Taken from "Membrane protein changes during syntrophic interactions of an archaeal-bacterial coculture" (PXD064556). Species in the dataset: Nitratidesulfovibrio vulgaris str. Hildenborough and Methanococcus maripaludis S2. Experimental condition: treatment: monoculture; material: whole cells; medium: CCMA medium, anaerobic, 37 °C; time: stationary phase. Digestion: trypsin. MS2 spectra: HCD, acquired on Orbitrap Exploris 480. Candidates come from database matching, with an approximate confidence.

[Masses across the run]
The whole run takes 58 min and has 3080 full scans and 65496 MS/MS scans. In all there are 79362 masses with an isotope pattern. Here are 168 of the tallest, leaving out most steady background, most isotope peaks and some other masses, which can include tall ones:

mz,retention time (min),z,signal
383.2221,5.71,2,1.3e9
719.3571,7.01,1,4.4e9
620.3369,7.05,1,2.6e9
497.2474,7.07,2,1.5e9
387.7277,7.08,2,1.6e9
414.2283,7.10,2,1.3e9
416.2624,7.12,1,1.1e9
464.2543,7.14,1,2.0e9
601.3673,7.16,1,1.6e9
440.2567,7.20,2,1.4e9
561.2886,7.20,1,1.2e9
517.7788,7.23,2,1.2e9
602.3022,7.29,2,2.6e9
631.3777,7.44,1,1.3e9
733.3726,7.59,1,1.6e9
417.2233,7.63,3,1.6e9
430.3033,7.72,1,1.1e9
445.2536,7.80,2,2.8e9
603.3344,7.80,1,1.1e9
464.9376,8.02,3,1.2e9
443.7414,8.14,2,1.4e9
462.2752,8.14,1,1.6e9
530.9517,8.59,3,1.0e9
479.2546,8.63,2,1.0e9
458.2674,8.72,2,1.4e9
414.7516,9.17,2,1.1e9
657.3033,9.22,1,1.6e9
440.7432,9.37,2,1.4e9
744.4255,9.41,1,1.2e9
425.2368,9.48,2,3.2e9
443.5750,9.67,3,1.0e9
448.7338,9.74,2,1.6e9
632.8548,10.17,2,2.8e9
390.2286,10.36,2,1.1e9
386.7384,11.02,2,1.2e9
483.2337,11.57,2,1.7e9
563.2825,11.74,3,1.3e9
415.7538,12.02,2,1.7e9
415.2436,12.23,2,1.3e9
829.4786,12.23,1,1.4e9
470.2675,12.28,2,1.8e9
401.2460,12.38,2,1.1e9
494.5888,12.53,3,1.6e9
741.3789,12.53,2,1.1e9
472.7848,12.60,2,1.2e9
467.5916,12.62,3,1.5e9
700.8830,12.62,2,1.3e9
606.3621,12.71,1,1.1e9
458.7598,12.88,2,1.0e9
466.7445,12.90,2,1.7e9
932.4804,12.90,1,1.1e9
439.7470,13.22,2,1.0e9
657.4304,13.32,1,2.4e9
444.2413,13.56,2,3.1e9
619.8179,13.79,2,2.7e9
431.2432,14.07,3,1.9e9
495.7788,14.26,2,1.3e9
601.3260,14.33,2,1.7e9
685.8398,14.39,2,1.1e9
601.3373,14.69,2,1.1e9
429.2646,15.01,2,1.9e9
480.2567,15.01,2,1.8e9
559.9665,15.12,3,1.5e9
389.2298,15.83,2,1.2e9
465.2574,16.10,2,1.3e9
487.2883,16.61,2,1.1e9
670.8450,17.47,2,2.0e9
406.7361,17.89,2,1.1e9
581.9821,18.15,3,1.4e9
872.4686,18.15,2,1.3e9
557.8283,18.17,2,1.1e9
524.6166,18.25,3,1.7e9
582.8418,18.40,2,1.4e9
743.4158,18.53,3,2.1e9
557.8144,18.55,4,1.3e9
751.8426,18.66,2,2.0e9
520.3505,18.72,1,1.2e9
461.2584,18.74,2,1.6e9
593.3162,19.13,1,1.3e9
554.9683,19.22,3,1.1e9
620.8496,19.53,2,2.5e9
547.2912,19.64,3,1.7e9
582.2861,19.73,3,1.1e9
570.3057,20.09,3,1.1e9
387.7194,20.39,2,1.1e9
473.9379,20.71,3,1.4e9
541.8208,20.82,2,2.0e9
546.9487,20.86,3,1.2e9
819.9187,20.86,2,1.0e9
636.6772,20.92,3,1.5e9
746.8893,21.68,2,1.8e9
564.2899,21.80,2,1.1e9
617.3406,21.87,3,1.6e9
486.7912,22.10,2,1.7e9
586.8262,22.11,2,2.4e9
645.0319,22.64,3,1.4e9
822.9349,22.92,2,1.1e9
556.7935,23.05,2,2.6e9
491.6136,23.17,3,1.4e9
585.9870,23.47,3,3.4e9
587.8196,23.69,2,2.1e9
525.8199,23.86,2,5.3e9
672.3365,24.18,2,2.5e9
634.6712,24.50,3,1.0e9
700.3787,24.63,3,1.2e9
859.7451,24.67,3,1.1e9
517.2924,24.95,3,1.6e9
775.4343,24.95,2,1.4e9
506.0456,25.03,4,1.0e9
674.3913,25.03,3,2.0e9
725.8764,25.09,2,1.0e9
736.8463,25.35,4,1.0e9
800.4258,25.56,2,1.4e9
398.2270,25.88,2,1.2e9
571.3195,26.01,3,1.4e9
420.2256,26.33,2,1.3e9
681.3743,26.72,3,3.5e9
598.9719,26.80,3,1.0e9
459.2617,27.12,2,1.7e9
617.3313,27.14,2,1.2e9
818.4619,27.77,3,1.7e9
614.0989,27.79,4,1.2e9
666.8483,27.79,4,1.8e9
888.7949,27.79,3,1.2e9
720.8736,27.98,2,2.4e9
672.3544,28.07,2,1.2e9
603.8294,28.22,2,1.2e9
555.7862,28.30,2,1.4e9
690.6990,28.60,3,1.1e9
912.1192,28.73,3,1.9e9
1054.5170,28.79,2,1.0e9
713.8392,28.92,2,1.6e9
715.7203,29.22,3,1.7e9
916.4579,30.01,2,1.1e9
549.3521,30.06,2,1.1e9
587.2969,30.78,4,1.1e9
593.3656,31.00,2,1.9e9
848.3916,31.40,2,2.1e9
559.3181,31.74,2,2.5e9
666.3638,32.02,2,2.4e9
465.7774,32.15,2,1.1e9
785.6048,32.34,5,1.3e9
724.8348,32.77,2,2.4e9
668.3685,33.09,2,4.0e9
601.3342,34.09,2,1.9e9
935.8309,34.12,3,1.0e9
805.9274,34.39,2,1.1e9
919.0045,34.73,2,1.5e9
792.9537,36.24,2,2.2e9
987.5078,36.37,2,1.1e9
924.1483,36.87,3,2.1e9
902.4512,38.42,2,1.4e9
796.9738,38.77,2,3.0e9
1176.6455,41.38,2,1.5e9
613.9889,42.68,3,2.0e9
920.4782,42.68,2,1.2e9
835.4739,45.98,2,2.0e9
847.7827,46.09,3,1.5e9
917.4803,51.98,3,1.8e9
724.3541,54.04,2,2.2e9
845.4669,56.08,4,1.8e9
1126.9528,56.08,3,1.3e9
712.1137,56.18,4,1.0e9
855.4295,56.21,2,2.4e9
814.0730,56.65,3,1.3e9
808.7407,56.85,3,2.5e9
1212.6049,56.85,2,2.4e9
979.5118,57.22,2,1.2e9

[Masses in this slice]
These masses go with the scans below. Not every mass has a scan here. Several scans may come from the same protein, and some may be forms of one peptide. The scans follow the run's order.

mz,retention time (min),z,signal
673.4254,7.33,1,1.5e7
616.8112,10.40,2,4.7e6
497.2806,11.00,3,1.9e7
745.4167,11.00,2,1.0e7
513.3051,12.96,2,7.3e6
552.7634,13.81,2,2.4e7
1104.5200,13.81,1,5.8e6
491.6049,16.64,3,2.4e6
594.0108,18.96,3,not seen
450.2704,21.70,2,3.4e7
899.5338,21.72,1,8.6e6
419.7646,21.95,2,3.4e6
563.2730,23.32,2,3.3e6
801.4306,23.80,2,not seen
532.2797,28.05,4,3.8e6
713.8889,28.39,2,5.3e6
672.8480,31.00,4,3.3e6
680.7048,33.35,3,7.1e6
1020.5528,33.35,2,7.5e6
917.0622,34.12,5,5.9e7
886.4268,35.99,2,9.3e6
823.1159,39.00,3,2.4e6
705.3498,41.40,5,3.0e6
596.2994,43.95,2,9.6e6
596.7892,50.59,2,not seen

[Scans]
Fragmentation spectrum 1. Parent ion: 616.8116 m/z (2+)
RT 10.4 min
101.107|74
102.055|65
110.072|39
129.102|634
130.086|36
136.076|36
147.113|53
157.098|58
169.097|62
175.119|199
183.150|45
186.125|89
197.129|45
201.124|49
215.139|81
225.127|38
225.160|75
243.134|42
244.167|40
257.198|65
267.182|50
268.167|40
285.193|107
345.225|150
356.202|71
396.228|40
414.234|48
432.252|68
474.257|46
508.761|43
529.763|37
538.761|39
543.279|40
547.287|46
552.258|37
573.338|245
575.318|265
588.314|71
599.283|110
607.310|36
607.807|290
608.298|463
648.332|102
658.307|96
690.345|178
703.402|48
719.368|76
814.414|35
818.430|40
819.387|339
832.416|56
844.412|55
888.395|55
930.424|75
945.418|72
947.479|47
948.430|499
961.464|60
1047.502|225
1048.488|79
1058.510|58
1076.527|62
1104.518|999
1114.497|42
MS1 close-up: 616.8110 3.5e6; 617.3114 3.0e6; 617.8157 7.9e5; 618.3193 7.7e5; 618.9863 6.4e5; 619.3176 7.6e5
Fragment annotation:
y1 +R	175.119
y3 +GI	345.225
y5 +TE	575.318
y6 +D	690.345
y7 +E	819.387
y8 +E	948.430
y9 +V	1047.502
y10 +G	1104.518
b2 +KG	186.125
b3 +V	285.193
b4 +E	414.234
b5 +E	543.279
b6 +D	658.307
b8 +TE	888.395
b9 +G	945.418
b10 +I	1058.510
y8-H2O	930.424
b2-NH3	169.097
b3-H2O	267.182
b3-NH3	268.167
b4-H2O	396.228
a1	101.107
a3	257.198
parent-H2O^2	607.807
parent-NH3^2	608.298
GV-CO internal	129.102
GV internal	157.098
immonium E	102.055
Likeliest peptide: KGVEEDTEGIR (near certain)
Source protein: Related to iron-sulfur flavoprotein of Methanosarcina thermophila (MMP1166, Q6LY27)

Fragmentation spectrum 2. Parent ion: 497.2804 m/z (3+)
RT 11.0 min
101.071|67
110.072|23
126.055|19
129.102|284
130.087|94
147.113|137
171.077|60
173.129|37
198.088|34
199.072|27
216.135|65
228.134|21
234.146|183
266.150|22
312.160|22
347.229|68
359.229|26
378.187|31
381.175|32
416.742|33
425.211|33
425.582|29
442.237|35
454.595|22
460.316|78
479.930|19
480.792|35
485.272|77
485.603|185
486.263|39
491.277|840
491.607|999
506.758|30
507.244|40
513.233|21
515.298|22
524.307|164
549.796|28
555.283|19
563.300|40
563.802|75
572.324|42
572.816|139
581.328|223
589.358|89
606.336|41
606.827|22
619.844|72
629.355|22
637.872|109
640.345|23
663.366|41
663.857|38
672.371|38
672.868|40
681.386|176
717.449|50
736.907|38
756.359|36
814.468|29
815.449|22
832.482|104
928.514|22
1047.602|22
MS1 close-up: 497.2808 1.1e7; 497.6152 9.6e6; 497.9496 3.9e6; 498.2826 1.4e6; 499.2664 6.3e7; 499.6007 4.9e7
Fragment annotation:
y1 +K	147.113
y2 +S	234.146
y3 +L	347.229
y4 +L	460.316
y5 +E	589.358
y6 +K	717.449
y6^2	359.229
y7 +D	832.482
y7^2	416.742
y8^2 +K	480.792
y9 +S	1047.602
y9^2	524.307
y10^2 +N	581.328
y11^2 +L	637.872
y11^3	425.582
y12^2 +S	681.386
y12^3	454.595
b12^2	672.371
y1-H2O	129.102
y1-NH3	130.087
y2-H2O	216.135
y5-NH3	572.324
y7-H2O	814.468
y7-NH3	815.449
y9-H2O^2	515.298
y10-NH3^2	572.816
y11-NH3^2	629.355
y12-NH3^2	672.868
b2-H2O	198.088
b2-NH3	199.072
b3-NH3	312.160
b4-H2O	425.211
b5-NH3	513.233
b6-H2O	640.345
b7-NH3	756.359
b7-H2O^2	378.187
b8-H2O^2	442.237
b9-H2O^2	506.758
b9-NH3^2	507.244
b10-H2O^2	563.300
b11-H2O^2	619.844
b12-H2O^2	663.366
b12-NH3^2	663.857
a1	101.071
parent-H2O^3	491.277
parent-NH3^3	491.607
LN internal	228.134
Likeliest peptide: QSLNSKDKELLSK (near certain)
Source protein: Tungsten containing formylmethanofruran dehydrogenase subunit C-related protein (MMP0070, Q6M147)

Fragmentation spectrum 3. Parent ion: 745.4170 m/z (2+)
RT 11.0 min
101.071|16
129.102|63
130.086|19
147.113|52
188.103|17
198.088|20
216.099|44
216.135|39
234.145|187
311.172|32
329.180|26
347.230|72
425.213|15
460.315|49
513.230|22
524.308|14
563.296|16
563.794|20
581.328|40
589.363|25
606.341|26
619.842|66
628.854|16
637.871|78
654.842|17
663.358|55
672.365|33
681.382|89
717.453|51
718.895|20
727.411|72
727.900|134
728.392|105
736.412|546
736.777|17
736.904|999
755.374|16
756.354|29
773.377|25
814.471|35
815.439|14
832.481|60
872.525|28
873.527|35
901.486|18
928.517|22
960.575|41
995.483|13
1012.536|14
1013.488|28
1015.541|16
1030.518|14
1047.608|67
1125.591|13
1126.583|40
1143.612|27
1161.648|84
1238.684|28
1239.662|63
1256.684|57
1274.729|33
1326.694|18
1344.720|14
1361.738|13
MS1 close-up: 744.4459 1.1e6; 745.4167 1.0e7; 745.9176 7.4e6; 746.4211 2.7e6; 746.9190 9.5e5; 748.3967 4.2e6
The same neutral mass as scan 2, in a different charge state and at about the same time. The peaks in common include scan 2's y5, y6, y7, y9, y9^2, y10^2, y11^2 and y12^2.
Fragment annotation:
y1 +K	147.113
y2 +S	234.145
y3 +L	347.230
y4 +L	460.315
y5 +E	589.363
y6 +K	717.453
y7 +D	832.481
y8 +K	960.575
y9 +S	1047.608
y9^2	524.308
y10 +N	1161.648
y10^2	581.328
y11 +L	1274.729
y11^2	637.871
y12^2 +S	681.382
b2 +QS	216.099
b3 +L	329.180
b7	773.377
b9 +KE	1030.518
b10 +L	1143.612
b11 +L	1256.684
b11^2	628.854
b12^2 +S	672.365
y1-H2O	129.102
y1-NH3	130.086
y2-H2O	216.135
y7-H2O	814.471
b2-H2O	198.088
b3-H2O	311.172
b4-H2O	425.213
b5-NH3	513.230
b7-H2O	755.374
b7-NH3	756.354
b9-NH3	1013.488
b10-H2O	1125.591
b10-NH3	1126.583
b10-H2O^2	563.296
b10-NH3^2	563.794
b11-H2O	1238.684
b11-NH3	1239.662
b11-H2O^2	619.842
b12-NH3	1326.694
b12-H2O^2	663.358
a1	101.071
a2	188.103
parent-H2O^2	736.412
parent-NH3^2	736.904
Likeliest peptide: QSLNSKDKELLSK (near certain)
Source protein: Tungsten containing formylmethanofruran dehydrogenase subunit C-related protein (MMP0070, Q6M147)

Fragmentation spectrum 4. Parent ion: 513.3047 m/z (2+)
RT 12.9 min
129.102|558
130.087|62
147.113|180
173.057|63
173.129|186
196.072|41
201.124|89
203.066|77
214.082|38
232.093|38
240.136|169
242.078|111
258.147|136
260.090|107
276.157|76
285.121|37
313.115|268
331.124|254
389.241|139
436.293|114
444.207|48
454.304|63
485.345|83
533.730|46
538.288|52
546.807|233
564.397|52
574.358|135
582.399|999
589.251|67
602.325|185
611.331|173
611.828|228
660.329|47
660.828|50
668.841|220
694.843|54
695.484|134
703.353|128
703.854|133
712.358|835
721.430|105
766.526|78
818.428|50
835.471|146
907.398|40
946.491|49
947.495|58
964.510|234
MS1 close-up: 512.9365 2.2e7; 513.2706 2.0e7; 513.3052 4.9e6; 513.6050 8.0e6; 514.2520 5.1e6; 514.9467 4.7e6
Fragment annotation:
y1 +K	147.113
y4 +PLK	485.345
y5 +P	582.399
y6 +I	695.484
y7 +A	766.526
b2 +DG	173.057
b3 +S	260.090
b4 +A	331.124
b5 +I	444.207
y1-H2O	129.102
y1-NH3	130.087
b3-H2O	242.078
b4-H2O	313.115
a3	232.093
PPLK internal	436.293
Likeliest peptide: DGSAIPPLKK (near certain)
Source protein: Tungsten containing formylmethanofruran dehydrogenase subunit C-related protein (MMP0070, Q6M147)
Likely interfering peptide: ISDEKENFGKLEK [z=3] - b2 201.124, y2 276.157, y3 389.241, y5 574.358, y6 721.430, y7 835.471, y8 964.510

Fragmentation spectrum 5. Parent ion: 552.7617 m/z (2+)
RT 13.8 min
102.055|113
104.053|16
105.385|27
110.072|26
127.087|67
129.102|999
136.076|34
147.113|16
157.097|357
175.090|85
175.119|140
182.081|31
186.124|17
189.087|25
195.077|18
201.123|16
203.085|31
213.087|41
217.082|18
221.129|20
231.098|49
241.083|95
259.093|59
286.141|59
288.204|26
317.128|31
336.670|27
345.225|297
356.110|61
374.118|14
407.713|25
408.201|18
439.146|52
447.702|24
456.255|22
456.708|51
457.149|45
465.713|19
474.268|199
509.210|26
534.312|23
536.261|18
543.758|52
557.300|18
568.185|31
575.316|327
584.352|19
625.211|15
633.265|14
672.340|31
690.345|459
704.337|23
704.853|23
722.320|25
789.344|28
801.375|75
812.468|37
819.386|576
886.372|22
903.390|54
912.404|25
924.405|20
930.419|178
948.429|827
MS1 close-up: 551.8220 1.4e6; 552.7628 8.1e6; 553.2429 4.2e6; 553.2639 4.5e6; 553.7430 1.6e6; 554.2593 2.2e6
Compared with scan 1, this peptide measures about 128.10 Da lighter. Shared peaks include that scan's y1, y3, y5, y6, y7 and y8. Moved by the same mass: that scan's b3 to 157.097 (b2 here), b4 to 286.141 (b3 here).
Fragment annotation:
y1 +R	175.119
y2 +I	288.204
y3 +G	345.225
y4 +E	474.268
y5 +T	575.316
y6 +D	690.345
y7 +E	819.386
y8 +E	948.429
b2 +GV	157.097
b3 +E	286.141
y4-H2O	456.255
y5-H2O	557.300
y6-H2O^2	336.670
y7-H2O	801.375
y8-H2O^2	465.713
b9-H2O	912.404
a2	129.102
parent-H2O^2	543.758
DT-CO internal	189.087
TE-H2O internal	213.087
DT internal	217.082
TE internal	231.098
EE-H2O internal	241.083
EE internal	259.093
EED-H2O internal	356.110
EED internal	374.118
immonium E	102.055
Likeliest peptide: GVEEDTEGIR (near certain)
Source protein: Related to iron-sulfur flavoprotein of Methanosarcina thermophila (MMP1166, Q6LY27)

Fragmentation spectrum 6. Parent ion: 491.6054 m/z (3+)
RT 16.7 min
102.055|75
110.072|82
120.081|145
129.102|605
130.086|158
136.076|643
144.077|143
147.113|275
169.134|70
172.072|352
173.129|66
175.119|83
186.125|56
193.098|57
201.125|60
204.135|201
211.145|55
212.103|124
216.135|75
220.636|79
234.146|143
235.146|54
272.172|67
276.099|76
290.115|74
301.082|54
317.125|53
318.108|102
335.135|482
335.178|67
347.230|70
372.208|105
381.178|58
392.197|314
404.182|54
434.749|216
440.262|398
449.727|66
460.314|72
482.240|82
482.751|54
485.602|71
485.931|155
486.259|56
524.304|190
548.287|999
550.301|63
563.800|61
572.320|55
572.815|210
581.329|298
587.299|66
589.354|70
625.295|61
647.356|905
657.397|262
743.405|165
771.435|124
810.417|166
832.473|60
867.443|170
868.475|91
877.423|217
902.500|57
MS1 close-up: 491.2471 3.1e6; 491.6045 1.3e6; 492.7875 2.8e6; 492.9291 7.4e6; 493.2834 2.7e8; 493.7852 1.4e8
Compared with scan 2, the neutral mass is about 17.03 Da lighter. Recurring here: scan 2's y1, y2, y3, y4, y5, y7, y9^2 and y10^2.
Fragment annotation:
y1 +K	147.113
y2 +S	234.146
y3 +L	347.230
y4 +L	460.314
y5 +E	589.354
y7 +DK	832.473
y9^2 +SK	524.304
y10^2 +N	581.329
y1-H2O	129.102
y1-NH3	130.086
y2-H2O	216.135
y10-NH3^2	572.815
parent-H2O^3	485.602
parent-NH3^3	485.931
immonium E	102.055
Likeliest peptide: [Gln->pyro-Glu]-QSLNSKDKELLSK (near certain)
Source protein: Tungsten containing formylmethanofruran dehydrogenase subunit C-related protein (MMP0070, Q6M147)
Likely interfering peptide: NGYVGVGMGK [z=2] - b2 172.072, y2 204.135, b3 335.135, y3 335.178, y4 392.197, y6 548.287, y7 647.356, y8 810.417, y9 867.443

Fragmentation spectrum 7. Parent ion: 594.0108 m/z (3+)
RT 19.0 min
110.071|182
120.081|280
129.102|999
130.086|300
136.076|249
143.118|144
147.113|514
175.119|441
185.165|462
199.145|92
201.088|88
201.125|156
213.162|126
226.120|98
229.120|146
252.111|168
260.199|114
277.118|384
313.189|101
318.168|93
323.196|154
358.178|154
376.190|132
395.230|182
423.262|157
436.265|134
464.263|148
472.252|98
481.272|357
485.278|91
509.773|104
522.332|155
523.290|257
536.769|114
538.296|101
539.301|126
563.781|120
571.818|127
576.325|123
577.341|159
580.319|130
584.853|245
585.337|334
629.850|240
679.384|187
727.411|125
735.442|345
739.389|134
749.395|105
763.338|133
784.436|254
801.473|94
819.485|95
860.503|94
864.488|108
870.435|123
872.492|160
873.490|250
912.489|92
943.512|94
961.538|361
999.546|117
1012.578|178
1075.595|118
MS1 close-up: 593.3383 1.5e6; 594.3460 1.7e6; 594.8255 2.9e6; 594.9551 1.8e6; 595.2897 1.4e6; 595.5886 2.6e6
Fragment annotation:
y1 +K	147.113
y2 +I	260.199
y3 +Y	423.262
y4 +V	522.332
y6 +NV	735.442
y7 +E	864.488
y8 +P	961.538
y8^2	481.272
y9 +N	1075.595
y9^2	538.296
y12^2 +HIK	727.411
y12^3	485.278
y13^2 +N	784.436
b2 +LV	213.162
b4 +NH	464.263
b5 +I	577.341
b7 +KN	819.485
b9^2 +PE	523.290
b10^2 +N	580.319
b11^2 +V	629.850
b12^2 +V	679.384
y1-H2O	129.102
y1-NH3	130.086
y8-H2O	943.512
b7-H2O	801.473
a2	185.165
a4	436.265
VV internal	199.145
NH internal	252.111
NVV internal	313.189
immonium H	110.071
immonium Y	136.076
Likeliest peptide: LVNHIKNPENVVYIK (near certain)
Source protein: Tungsten containing formylmethanofruran dehydrogenase subunit C-related protein (MMP0070, Q6M147)

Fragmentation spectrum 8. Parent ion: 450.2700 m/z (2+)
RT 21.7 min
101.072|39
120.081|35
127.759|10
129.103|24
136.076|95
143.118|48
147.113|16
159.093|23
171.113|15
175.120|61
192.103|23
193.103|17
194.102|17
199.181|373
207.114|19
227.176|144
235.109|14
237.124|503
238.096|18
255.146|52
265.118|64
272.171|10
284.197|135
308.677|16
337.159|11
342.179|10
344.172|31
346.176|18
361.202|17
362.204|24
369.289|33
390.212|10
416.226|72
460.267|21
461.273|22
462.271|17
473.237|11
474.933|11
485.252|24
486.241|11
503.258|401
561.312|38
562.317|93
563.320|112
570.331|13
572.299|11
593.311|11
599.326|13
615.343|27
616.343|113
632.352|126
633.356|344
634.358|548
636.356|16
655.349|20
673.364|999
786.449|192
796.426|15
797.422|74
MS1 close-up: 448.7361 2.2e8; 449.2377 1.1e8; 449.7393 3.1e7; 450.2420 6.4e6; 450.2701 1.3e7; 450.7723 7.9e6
Fragment annotation:
y1 +R	175.120
y2 +P	272.171
y4 +GS	416.226
y5 +S	503.258
y6 +I	616.343
y6^2	308.677
y7 +G	673.364
y8 +L	786.449
b2 +IL	227.176
b3 +G	284.197
y2-NH3	255.146
y3-NH3	342.179
y5-H2O	485.252
y7-H2O	655.349
a2	199.181
LG-CO internal	143.118
LG internal	171.113
Likeliest peptide: ILGISGSPR (near certain)
Source protein: Related to iron-sulfur flavoprotein of Methanosarcina thermophila (MMP1166, Q6LY27)

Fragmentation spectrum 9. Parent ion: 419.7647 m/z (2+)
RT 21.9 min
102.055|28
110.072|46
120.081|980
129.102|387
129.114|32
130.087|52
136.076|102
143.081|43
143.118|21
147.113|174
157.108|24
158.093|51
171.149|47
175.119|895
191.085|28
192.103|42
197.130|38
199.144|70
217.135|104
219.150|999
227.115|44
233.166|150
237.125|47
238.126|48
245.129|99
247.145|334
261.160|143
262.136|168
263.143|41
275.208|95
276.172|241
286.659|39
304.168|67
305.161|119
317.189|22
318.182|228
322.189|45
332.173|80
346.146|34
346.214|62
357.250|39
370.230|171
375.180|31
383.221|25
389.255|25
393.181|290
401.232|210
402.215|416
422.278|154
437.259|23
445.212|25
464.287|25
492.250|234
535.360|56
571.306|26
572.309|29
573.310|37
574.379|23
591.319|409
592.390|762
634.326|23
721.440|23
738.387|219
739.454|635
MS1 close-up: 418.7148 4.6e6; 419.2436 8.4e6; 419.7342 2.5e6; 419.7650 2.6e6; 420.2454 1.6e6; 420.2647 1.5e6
Fragment annotation:
y1 +K	147.113
y2 +K	275.208
y3 +F	422.278
y4 +I	535.360
y5 +G	592.390
y6 +F	739.454
y6^2	370.230
b2 +VF	247.145
b3 +G	304.168
y1-H2O	129.102
y1-NH3	130.087
a2	219.150
a3	276.172
IF-CO internal	233.166
IF internal	261.160
FGI internal	318.182
IFK internal	389.255
immonium F	120.081
Likeliest peptide: VFGIFKK (near certain)
Source protein: Tungsten containing formylmethanofruran dehydrogenase subunit C-related protein (MMP0070, Q6M147)

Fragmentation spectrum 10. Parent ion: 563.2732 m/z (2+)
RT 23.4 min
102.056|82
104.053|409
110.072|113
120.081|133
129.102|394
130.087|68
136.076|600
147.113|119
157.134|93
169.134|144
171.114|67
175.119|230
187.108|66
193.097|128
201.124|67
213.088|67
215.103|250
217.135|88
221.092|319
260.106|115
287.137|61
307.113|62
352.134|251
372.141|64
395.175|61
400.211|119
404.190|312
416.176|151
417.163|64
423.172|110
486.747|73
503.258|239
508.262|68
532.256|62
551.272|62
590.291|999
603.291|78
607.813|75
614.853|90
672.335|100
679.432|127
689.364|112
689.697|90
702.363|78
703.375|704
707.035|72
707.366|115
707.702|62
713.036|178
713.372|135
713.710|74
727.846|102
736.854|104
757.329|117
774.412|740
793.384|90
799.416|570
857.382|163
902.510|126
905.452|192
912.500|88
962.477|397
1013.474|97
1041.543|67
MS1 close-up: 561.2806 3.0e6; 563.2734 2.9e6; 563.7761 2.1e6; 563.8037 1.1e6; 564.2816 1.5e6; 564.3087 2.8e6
Fragment annotation:
y1 +R	175.119
y4 +GGD	404.190
y5 +V	503.258
y6 +S	590.291
y7 +L	703.375
y8 +A	774.412
y9 +M	905.452
y10 +G	962.477
b2 +YG	221.092
b3 +M	352.134
b4 +A	423.172
y6-NH3^2	287.137
a2	193.097
a4	395.175
SV internal	187.108
LS internal	201.124
GMA internal	260.106
immonium M	104.053
immonium Y	136.076
Likeliest peptide: YGMALSVGGDR (near certain)
Source protein: Related to iron-sulfur flavoprotein of Methanosarcina thermophila (MMP1166, Q6LY27)

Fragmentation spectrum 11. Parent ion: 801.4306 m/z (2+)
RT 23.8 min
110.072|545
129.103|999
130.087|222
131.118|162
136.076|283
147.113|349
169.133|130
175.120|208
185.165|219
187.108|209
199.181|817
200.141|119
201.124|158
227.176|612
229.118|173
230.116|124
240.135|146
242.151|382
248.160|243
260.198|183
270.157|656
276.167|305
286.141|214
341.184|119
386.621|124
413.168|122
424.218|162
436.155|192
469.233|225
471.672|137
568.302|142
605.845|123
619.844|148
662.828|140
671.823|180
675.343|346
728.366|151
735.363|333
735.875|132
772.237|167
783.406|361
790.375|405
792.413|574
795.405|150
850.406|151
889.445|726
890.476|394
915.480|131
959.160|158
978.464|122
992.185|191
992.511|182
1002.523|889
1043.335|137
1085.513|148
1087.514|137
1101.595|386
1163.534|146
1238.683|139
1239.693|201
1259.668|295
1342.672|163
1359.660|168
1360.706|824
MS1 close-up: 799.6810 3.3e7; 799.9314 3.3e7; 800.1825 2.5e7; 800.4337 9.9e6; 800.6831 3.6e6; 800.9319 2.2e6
Fragment annotation:
y1 +R	175.120
y2 +T	276.167
y6	675.343
y7 +D	790.375
y8 +V	889.445
y9 +I	1002.523
y10 +V	1101.595
y12 +GT	1259.668
y13 +T	1360.706
b2 +IQ	242.151
Likeliest peptide: IQTGTVIVDGNIDTR (near certain)
Source protein: Tungsten containing formylmethanofruran dehydrogenase subunit C-related protein (MMP0070, Q6M147)

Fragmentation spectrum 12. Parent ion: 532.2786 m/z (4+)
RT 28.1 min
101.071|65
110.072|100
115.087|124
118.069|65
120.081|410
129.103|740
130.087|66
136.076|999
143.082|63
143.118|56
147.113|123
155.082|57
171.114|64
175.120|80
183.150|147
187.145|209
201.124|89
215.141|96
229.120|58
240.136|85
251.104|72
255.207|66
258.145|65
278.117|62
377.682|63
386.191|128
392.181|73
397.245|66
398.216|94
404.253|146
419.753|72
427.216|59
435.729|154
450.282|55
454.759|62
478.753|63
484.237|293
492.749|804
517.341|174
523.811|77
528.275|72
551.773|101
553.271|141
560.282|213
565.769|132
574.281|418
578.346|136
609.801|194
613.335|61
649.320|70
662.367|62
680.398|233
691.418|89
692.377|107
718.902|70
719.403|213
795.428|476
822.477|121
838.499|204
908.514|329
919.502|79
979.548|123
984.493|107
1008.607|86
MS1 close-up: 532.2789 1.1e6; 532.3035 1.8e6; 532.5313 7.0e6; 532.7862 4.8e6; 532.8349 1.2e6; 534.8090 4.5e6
Fragment annotation:
y1 +K	147.113
y3 +KE	404.253
y4 +L	517.341
y5 +Y	680.398
y6 +D	795.428
y6^2	398.216
y7 +L	908.514
y7^2	454.759
y8 +A	979.548
b2 +KE	258.145
b5 +GTH	553.271
b7^2 +FA	386.191
b8^2 +V	435.729
b9 +N	984.493
b9^2	492.749
b10^2 +Y	574.281
b11^2 +A	609.801
y1-H2O	129.103
y1-NH3	130.087
b2-H2O	240.136
b7-NH3^2	377.682
b8-NH3^2	427.216
b9-NH3^2	484.237
b10-NH3^2	565.769
AV-CO internal	143.118
AV internal	171.114
LD-CO internal	201.124
LD internal	229.120
NY internal	278.117
LDY internal	392.181
immonium H	110.072
immonium F	120.081
immonium Y	136.076
Likeliest peptide: KEGTHFAVNYALDYLKEK (near certain)
Source protein: Related to iron-sulfur flavoprotein of Methanosarcina thermophila (MMP1166, Q6LY27)

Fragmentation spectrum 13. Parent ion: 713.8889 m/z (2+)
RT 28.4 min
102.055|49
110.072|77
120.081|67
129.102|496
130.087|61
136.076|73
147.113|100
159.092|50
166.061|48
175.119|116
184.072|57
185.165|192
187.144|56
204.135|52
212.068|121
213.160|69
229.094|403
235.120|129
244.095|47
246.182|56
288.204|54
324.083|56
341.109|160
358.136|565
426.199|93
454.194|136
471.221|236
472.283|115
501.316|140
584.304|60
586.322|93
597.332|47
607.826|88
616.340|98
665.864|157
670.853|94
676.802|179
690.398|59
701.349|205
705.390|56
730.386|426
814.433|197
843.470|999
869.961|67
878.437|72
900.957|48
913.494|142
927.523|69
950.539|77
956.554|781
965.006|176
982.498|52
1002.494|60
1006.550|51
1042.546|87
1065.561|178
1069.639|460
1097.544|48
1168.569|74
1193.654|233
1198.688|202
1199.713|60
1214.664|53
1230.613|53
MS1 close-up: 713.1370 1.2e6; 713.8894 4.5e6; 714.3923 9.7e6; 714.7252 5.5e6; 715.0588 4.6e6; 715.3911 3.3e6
Fragment annotation:
y1 +R	175.119
y2 +I	288.204
y4 +NV	501.316
y5 +D	616.340
y6 +N	730.386
y7 +L	843.470
y8 +I	956.554
y9 +L	1069.639
y10 +E	1198.688
b2 +NN	229.094
b3 +E	358.136
b4 +L	471.221
b5 +I	584.304
b2-NH3	212.068
b3-NH3	341.109
b4-NH3	454.194
NE internal	244.095
immonium E	102.055
Likeliest peptide: NNELILNDNVIR (likely); NNELILNDNVLR (long shot)
The I/L forms fit the peaks equally well.
Source protein: Tungsten containing formylmethanofruran dehydrogenase subunit C-related protein (MMP0070, Q6M147)
Likely interfering peptide: IVKELKEAGMDLIDNPEVK [z=3] - y1 147.113, b2 213.160, y2 246.182, y5 586.322, y6 701.349, y7 814.433, y8 927.523, y9 1042.546, y11 1230.613

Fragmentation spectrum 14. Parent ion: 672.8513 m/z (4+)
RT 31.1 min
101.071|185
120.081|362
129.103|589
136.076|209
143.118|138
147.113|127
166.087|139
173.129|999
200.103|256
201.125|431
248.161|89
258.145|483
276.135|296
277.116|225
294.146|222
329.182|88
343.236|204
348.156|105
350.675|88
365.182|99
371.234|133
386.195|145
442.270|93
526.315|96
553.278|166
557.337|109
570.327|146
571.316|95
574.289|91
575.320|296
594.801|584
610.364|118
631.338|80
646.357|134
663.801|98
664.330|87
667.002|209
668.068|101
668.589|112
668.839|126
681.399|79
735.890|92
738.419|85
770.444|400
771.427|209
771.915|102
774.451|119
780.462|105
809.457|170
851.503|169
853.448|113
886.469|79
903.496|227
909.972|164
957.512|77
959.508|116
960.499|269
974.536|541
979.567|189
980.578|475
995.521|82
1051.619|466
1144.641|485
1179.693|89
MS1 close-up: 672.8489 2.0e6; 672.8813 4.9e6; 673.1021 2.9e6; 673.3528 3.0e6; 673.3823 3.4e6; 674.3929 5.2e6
Relative to scan 12, the neutral mass is about 562.29 Da heavier. The peaks in common include scan 12's b2, b5, b7^2, b10^2 and y1. Shifted by that mass, divided by the ion's charge: that scan's y7^2 to 735.890 (y12^2 here).
Fragment annotation:
y1 +K	147.113
y2 +T	248.161
y12^2	735.890
y13^2 +A	771.427
y15^2 +NY	909.972
y16^2 +V	959.508
b2 +KE	258.145
b5 +GTH	553.278
b6^2 +F	350.675
b7^2 +A	386.195
b10^2 +VNY	574.289
y1-H2O	129.103
parent-NH3^4	668.589
immonium F	120.081
immonium Y	136.076
parent-NH3^4 isotope	668.839
Likeliest peptide: KEGTHFAVNYALDYLKEKGFETK (very likely)
Source protein: Related to iron-sulfur flavoprotein of Methanosarcina thermophila (MMP1166, Q6LY27)

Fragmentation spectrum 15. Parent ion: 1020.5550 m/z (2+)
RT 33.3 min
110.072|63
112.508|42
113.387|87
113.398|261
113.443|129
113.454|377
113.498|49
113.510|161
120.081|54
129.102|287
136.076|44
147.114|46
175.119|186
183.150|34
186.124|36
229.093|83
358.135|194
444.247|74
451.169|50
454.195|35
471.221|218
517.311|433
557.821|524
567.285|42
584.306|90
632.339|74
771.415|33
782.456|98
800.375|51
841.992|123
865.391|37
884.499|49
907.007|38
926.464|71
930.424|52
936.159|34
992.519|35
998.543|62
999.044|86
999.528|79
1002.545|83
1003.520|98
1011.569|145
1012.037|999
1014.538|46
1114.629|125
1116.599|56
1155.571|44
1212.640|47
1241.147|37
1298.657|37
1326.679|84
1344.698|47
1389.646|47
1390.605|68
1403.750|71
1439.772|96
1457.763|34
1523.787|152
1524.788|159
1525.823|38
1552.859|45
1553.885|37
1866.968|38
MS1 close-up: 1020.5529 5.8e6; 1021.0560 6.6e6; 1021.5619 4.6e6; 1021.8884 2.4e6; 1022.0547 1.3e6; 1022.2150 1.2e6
Fragment annotation:
y1 +R	175.119
y5	517.311
y6 +D	632.339
y10	1114.629
y10^2	557.821
y15^2	841.992
b2 +NN	229.093
b3 +E	358.135
b4 +L	471.221
b5 +I	584.306
b8 +LND	926.464
b13	1523.787
y7-NH3	771.415
y8-NH3	884.499
y11-NH3	1212.640
y12-NH3	1326.679
y13-NH3	1439.772
y14-NH3	1552.859
b4-NH3	454.195
b5-NH3	567.285
parent-NH3^2	1012.037
b13 isotope	1524.788
Likeliest peptide: NNELILNDNVIRDTIGAR (likely); NNELILNDNVLRDTIGAR (long shot)
The I/L forms fit the peaks equally well.
Source protein: Tungsten containing formylmethanofruran dehydrogenase subunit C-related protein (MMP0070, Q6M147)

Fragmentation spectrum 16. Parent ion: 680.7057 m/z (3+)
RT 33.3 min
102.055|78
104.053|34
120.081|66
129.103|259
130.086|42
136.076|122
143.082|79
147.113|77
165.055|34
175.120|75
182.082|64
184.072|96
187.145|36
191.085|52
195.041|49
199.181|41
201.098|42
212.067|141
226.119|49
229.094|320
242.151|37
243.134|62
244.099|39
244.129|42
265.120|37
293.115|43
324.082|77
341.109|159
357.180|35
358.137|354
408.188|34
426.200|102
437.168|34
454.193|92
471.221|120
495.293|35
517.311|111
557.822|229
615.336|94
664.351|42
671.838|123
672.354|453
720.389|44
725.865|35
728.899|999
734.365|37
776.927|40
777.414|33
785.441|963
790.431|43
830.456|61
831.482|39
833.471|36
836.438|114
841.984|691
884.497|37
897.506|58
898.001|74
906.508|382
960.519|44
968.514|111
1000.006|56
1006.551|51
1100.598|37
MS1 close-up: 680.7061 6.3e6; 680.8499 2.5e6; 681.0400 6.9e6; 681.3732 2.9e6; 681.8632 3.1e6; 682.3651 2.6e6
Fragment annotation:
y1 +R	175.120
y5	517.311
y10^2	557.822
y11^2 +D	615.336
y12^2 +N	672.354
y13^2 +L	728.899
y14^2 +I	785.441
y15^2 +L	841.984
y16^2 +E	906.508
b2 +NN	229.094
b3 +E	358.137
b4 +L	471.221
y8-NH3	884.497
y13-NH3^2	720.389
y14-NH3^2	776.927
y15-NH3^2	833.471
y16-H2O^2	897.506
y16-NH3^2	898.001
b2-NH3	212.067
b3-NH3	341.109
b4-NH3	454.193
a2	201.098
IGA internal	242.151
EL internal	243.134
NEL internal	357.180
immonium E	102.055
Likeliest peptide: NNELILNDNVIRDTIGAR (likely); NNELILNDNVLRDTIGAR (long shot)
The I/L forms fit the peaks equally well.
Source protein: Tungsten containing formylmethanofruran dehydrogenase subunit C-related protein (MMP0070, Q6M147)

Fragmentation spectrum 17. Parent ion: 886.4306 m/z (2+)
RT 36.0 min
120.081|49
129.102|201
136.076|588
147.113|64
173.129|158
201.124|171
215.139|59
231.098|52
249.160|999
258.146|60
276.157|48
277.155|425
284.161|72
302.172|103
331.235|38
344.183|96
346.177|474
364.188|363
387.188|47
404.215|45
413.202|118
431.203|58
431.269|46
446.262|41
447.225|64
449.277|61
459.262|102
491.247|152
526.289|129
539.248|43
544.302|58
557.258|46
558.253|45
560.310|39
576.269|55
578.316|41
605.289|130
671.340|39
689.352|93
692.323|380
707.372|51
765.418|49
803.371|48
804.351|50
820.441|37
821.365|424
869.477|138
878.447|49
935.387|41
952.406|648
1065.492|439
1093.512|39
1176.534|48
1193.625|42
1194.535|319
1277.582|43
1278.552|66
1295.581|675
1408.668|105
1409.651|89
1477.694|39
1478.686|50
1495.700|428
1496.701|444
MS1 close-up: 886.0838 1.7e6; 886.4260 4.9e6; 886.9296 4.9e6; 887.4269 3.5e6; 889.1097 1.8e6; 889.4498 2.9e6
Fragment annotation:
y1 +K	147.113
y2 +E	276.157
y3 +Q	404.215
y4 +S	491.247
y5 +N	605.289
y6 +S	692.323
y7 +E	821.365
y8 +M	952.406
y9 +L	1065.492
y10 +E	1194.535
y11 +T	1295.581
y12 +I	1408.668
y13 +S	1495.700
b2 +YI	277.155
b3 +S	364.188
b5 +IT	578.316
b7 +EL	820.441
b13	1496.701
y1-H2O	129.102
y2-H2O	258.146
y3-NH3	387.188
y8-NH3	935.387
y11-H2O	1277.582
y11-NH3	1278.552
y13-H2O	1477.694
b3-H2O	346.177
b4-H2O	459.262
b5-H2O	560.310
b6-H2O	689.352
b13-H2O	1478.686
a2	249.160
IS-CO internal	173.129
IS internal	201.124
IT internal	215.139
TE internal	231.098
SIT-H2O internal	284.161
SIT internal	302.172
ITE internal	344.183
immonium Y	136.076
Likeliest peptide: YISITELMESNSQEK (near certain)
Source protein: Tungsten containing formylmethanofruran dehydrogenase subunit C-related protein (MMP0070, Q6M147)

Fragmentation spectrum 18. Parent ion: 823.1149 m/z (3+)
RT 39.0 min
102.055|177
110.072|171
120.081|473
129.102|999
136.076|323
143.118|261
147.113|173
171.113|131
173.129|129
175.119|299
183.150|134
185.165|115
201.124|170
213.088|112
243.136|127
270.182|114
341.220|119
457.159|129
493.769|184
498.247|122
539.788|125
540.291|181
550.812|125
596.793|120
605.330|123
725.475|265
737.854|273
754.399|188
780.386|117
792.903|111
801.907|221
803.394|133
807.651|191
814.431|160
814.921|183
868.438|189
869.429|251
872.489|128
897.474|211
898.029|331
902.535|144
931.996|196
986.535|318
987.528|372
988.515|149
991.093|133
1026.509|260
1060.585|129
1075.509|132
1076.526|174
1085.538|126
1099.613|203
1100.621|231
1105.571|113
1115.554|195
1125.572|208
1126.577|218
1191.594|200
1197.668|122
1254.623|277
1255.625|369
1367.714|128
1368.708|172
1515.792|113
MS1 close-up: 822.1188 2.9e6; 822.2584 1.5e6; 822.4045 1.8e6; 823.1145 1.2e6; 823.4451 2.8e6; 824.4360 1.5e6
Fragment annotation:
y1 +K	147.113
y8	897.474
y9 +E	1026.509
y10 +V	1125.572
y11 +E	1254.623
y12 +I	1367.714
b5	605.330
b8 +PIG	872.489
b9 +N	986.535
b9^2	493.769
b10 +I	1099.613
y1-H2O	129.102
NII internal	341.220
immonium E	102.055
immonium F	120.081
immonium Y	136.076
b10 isotope	1100.621
y10 isotope	1126.577
y11 isotope	1255.625
y12 isotope	1368.708
Likeliest peptide: FSLKEPIGNIIEVESDISGYKK via the M+1 peak (very likely)
Source protein: Tungsten containing formylmethanofruran dehydrogenase subunit C-related protein (MMP0070, Q6M147)

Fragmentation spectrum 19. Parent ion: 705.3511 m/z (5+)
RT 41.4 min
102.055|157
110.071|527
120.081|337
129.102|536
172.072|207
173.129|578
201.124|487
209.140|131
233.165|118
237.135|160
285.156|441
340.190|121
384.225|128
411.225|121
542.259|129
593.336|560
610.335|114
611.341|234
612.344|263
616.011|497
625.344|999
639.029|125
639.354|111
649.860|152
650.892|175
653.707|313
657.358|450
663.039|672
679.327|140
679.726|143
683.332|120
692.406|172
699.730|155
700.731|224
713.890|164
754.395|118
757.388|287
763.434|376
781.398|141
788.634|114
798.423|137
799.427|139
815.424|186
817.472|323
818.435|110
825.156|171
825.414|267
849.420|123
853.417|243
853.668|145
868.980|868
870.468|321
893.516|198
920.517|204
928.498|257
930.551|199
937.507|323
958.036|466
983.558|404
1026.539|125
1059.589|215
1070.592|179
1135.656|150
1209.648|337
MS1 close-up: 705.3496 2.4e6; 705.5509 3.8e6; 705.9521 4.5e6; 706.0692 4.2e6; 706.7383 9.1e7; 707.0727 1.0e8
Fragment annotation: no ion series assigned
Likeliest peptide: no confident match

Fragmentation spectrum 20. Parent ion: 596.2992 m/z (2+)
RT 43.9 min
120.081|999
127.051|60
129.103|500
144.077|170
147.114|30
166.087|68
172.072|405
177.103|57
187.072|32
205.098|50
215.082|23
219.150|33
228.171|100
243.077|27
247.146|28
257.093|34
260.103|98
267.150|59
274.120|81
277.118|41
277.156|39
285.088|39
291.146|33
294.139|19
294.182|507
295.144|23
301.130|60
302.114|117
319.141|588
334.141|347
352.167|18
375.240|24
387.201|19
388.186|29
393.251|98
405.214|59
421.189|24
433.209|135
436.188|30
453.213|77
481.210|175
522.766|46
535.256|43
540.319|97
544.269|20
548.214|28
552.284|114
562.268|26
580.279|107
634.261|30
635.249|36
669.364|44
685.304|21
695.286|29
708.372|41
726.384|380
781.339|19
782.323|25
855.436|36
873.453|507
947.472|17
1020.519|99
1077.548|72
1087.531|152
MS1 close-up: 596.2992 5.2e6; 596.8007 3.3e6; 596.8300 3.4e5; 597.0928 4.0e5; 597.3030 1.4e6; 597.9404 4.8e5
Fragment annotation:
y1 +F	166.087
y2 +K	294.182
y3 +V	393.251
y4 +F	540.319
y5 +E	669.364
y6 +G	726.384
y7 +F	873.453
y8 +F	1020.519
y9 +G	1077.548
b2 +NG	172.072
b3 +F	319.141
y2-NH3	277.156
y3-H2O	375.240
y6-H2O	708.372
y7-H2O	855.436
b3-H2O	301.130
b3-NH3	302.114
b6-H2O	634.261
b6-NH3	635.249
b7-H2O	781.339
b7-NH3	782.323
a2	144.077
a3	291.146
GF-CO internal	177.103
GE internal	187.072
GF internal	205.098
FV-CO internal	219.150
VK internal	228.171
FV internal	247.146
FF-CO internal	267.150
EF internal	277.118
FF internal	295.144
FGE internal	334.141
GFF internal	352.167
GEFV internal	433.209
FFGE internal	481.210
immonium F	120.081
Likeliest peptide: NGFFGEFVKF (near certain)
Source protein: Tungsten containing formylmethanofruran dehydrogenase subunit C-related protein (MMP0070, Q6M147)

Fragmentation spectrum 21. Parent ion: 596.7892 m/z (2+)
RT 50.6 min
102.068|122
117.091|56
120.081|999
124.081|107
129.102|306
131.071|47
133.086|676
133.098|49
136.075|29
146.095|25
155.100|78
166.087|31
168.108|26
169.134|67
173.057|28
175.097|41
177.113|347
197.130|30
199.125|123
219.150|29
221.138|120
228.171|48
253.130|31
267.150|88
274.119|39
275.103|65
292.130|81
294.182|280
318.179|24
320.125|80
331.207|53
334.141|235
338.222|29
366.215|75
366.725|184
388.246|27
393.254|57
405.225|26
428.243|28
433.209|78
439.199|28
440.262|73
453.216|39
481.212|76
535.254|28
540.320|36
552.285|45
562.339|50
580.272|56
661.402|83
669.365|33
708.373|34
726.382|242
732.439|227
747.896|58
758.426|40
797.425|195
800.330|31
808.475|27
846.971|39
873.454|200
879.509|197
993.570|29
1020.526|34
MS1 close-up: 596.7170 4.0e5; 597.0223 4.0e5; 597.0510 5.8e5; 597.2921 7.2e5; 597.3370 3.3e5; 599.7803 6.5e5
Relative to scan 20, this peptide measures about 0.98 Da heavier. The peaks in common include scan 20's y1, y2, y3, y4, y5, y6, y7 and y8. Moved by the same mass: scan 20's b2 to 173.057, b3 to 320.125.
Fragment annotation:
y1 +F	166.087
y2 +K	294.182
y3 +V	393.254
y4 +F	540.320
y5 +E	669.365
y6 +G	726.382
y7 +F	873.454
y8 +F	1020.526
b2 +N[Deamidated]G	173.057
b3 +F	320.125
b7	800.330
y6-H2O	708.373
a3	292.130
FGE internal	334.141
GEFV internal	433.209
FFGE internal	481.212
immonium F	120.081
Likeliest peptide: N[Deamidated]GFFGEFVKF (near certain)
Source protein: Tungsten containing formylmethanofruran dehydrogenase subunit C-related protein (MMP0070, Q6M147)

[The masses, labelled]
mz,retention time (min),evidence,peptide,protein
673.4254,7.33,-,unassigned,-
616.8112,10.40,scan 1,KGVEEDTEGIR,Related to iron-sulfur flavoprotein of Methanosarcina thermophila (Q6LY27)
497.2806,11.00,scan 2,QSLNSKDKELLSK,Tungsten containing formylmethanofruran dehydrogenase subunit C-related protein (Q6M147)
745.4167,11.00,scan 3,QSLNSKDKELLSK,Tungsten containing formylmethanofruran dehydrogenase subunit C-related protein (Q6M147)
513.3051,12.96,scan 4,DGSAIPPLKK,Tungsten containing formylmethanofruran dehydrogenase subunit C-related protein (Q6M147)
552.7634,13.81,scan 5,GVEEDTEGIR,Related to iron-sulfur flavoprotein of Methanosarcina thermophila (Q6LY27)
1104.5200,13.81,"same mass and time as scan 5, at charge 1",GVEEDTEGIR,Related to iron-sulfur flavoprotein of Methanosarcina thermophila (Q6LY27)
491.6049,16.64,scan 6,[Gln->pyro-Glu]-QSLNSKDKELLSK,Tungsten containing formylmethanofruran dehydrogenase subunit C-related protein (Q6M147)
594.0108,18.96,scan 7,LVNHIKNPENVVYIK,Tungsten containing formylmethanofruran dehydrogenase subunit C-related protein (Q6M147)
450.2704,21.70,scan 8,ILGISGSPR,Related to iron-sulfur flavoprotein of Methanosarcina thermophila (Q6LY27)
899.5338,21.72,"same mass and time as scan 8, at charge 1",ILGISGSPR,Related to iron-sulfur flavoprotein of Methanosarcina thermophila (Q6LY27)
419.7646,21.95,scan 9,VFGIFKK,Tungsten containing formylmethanofruran dehydrogenase subunit C-related protein (Q6M147)
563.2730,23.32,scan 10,YGMALSVGGDR,Related to iron-sulfur flavoprotein of Methanosarcina thermophila (Q6LY27)
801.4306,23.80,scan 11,IQTGTVIVDGNIDTR,Tungsten containing formylmethanofruran dehydrogenase subunit C-related protein (Q6M147)
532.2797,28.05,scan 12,KEGTHFAVNYALDYLKEK,Related to iron-sulfur flavoprotein of Methanosarcina thermophila (Q6LY27)
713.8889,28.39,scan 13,NNELILNDNVIR (I or L uncertain),Tungsten containing formylmethanofruran dehydrogenase subunit C-related protein (Q6M147)
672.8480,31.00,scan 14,KEGTHFAVNYALDYLKEKGFETK,Related to iron-sulfur flavoprotein of Methanosarcina thermophila (Q6LY27)
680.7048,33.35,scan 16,NNELILNDNVIRDTIGAR (I or L uncertain),Tungsten containing formylmethanofruran dehydrogenase subunit C-related protein (Q6M147)
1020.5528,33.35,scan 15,NNELILNDNVIRDTIGAR (I or L uncertain),Tungsten containing formylmethanofruran dehydrogenase subunit C-related protein (Q6M147)
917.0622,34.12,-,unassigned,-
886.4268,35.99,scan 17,YISITELMESNSQEK,Tungsten containing formylmethanofruran dehydrogenase subunit C-related protein (Q6M147)
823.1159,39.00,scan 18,FSLKEPIGNIIEVESDISGYKK via the M+1 peak,Tungsten containing formylmethanofruran dehydrogenase subunit C-related protein (Q6M147)
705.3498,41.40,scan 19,unassigned,-
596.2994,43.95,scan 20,NGFFGEFVKF,Tungsten containing formylmethanofruran dehydrogenase subunit C-related protein (Q6M147)
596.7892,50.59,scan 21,N[Deamidated]GFFGEFVKF,Tungsten containing formylmethanofruran dehydrogenase subunit C-related protein (Q6M147)

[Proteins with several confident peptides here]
- Scans 1, 5, 8, 10, 12 and 14: 6 peptides of Related to iron-sulfur flavoprotein of Methanosarcina thermophila (MMP1166, Q6LY27). These scans cover residues 3-34, 115-125 and 169-179 of its 197 residues.
- Scans 2, 3, 4, 6, 7, 9, 11, 13, 15, 16, 17, 18, 20 and 21: 10 peptides of Tungsten containing formylmethanofruran dehydrogenase subunit C-related protein (MMP0070, Q6M147). These scans cover residues 2-8, 62-76, 101-115, 131-167, 176-193 and 280-312 of its 312 residues.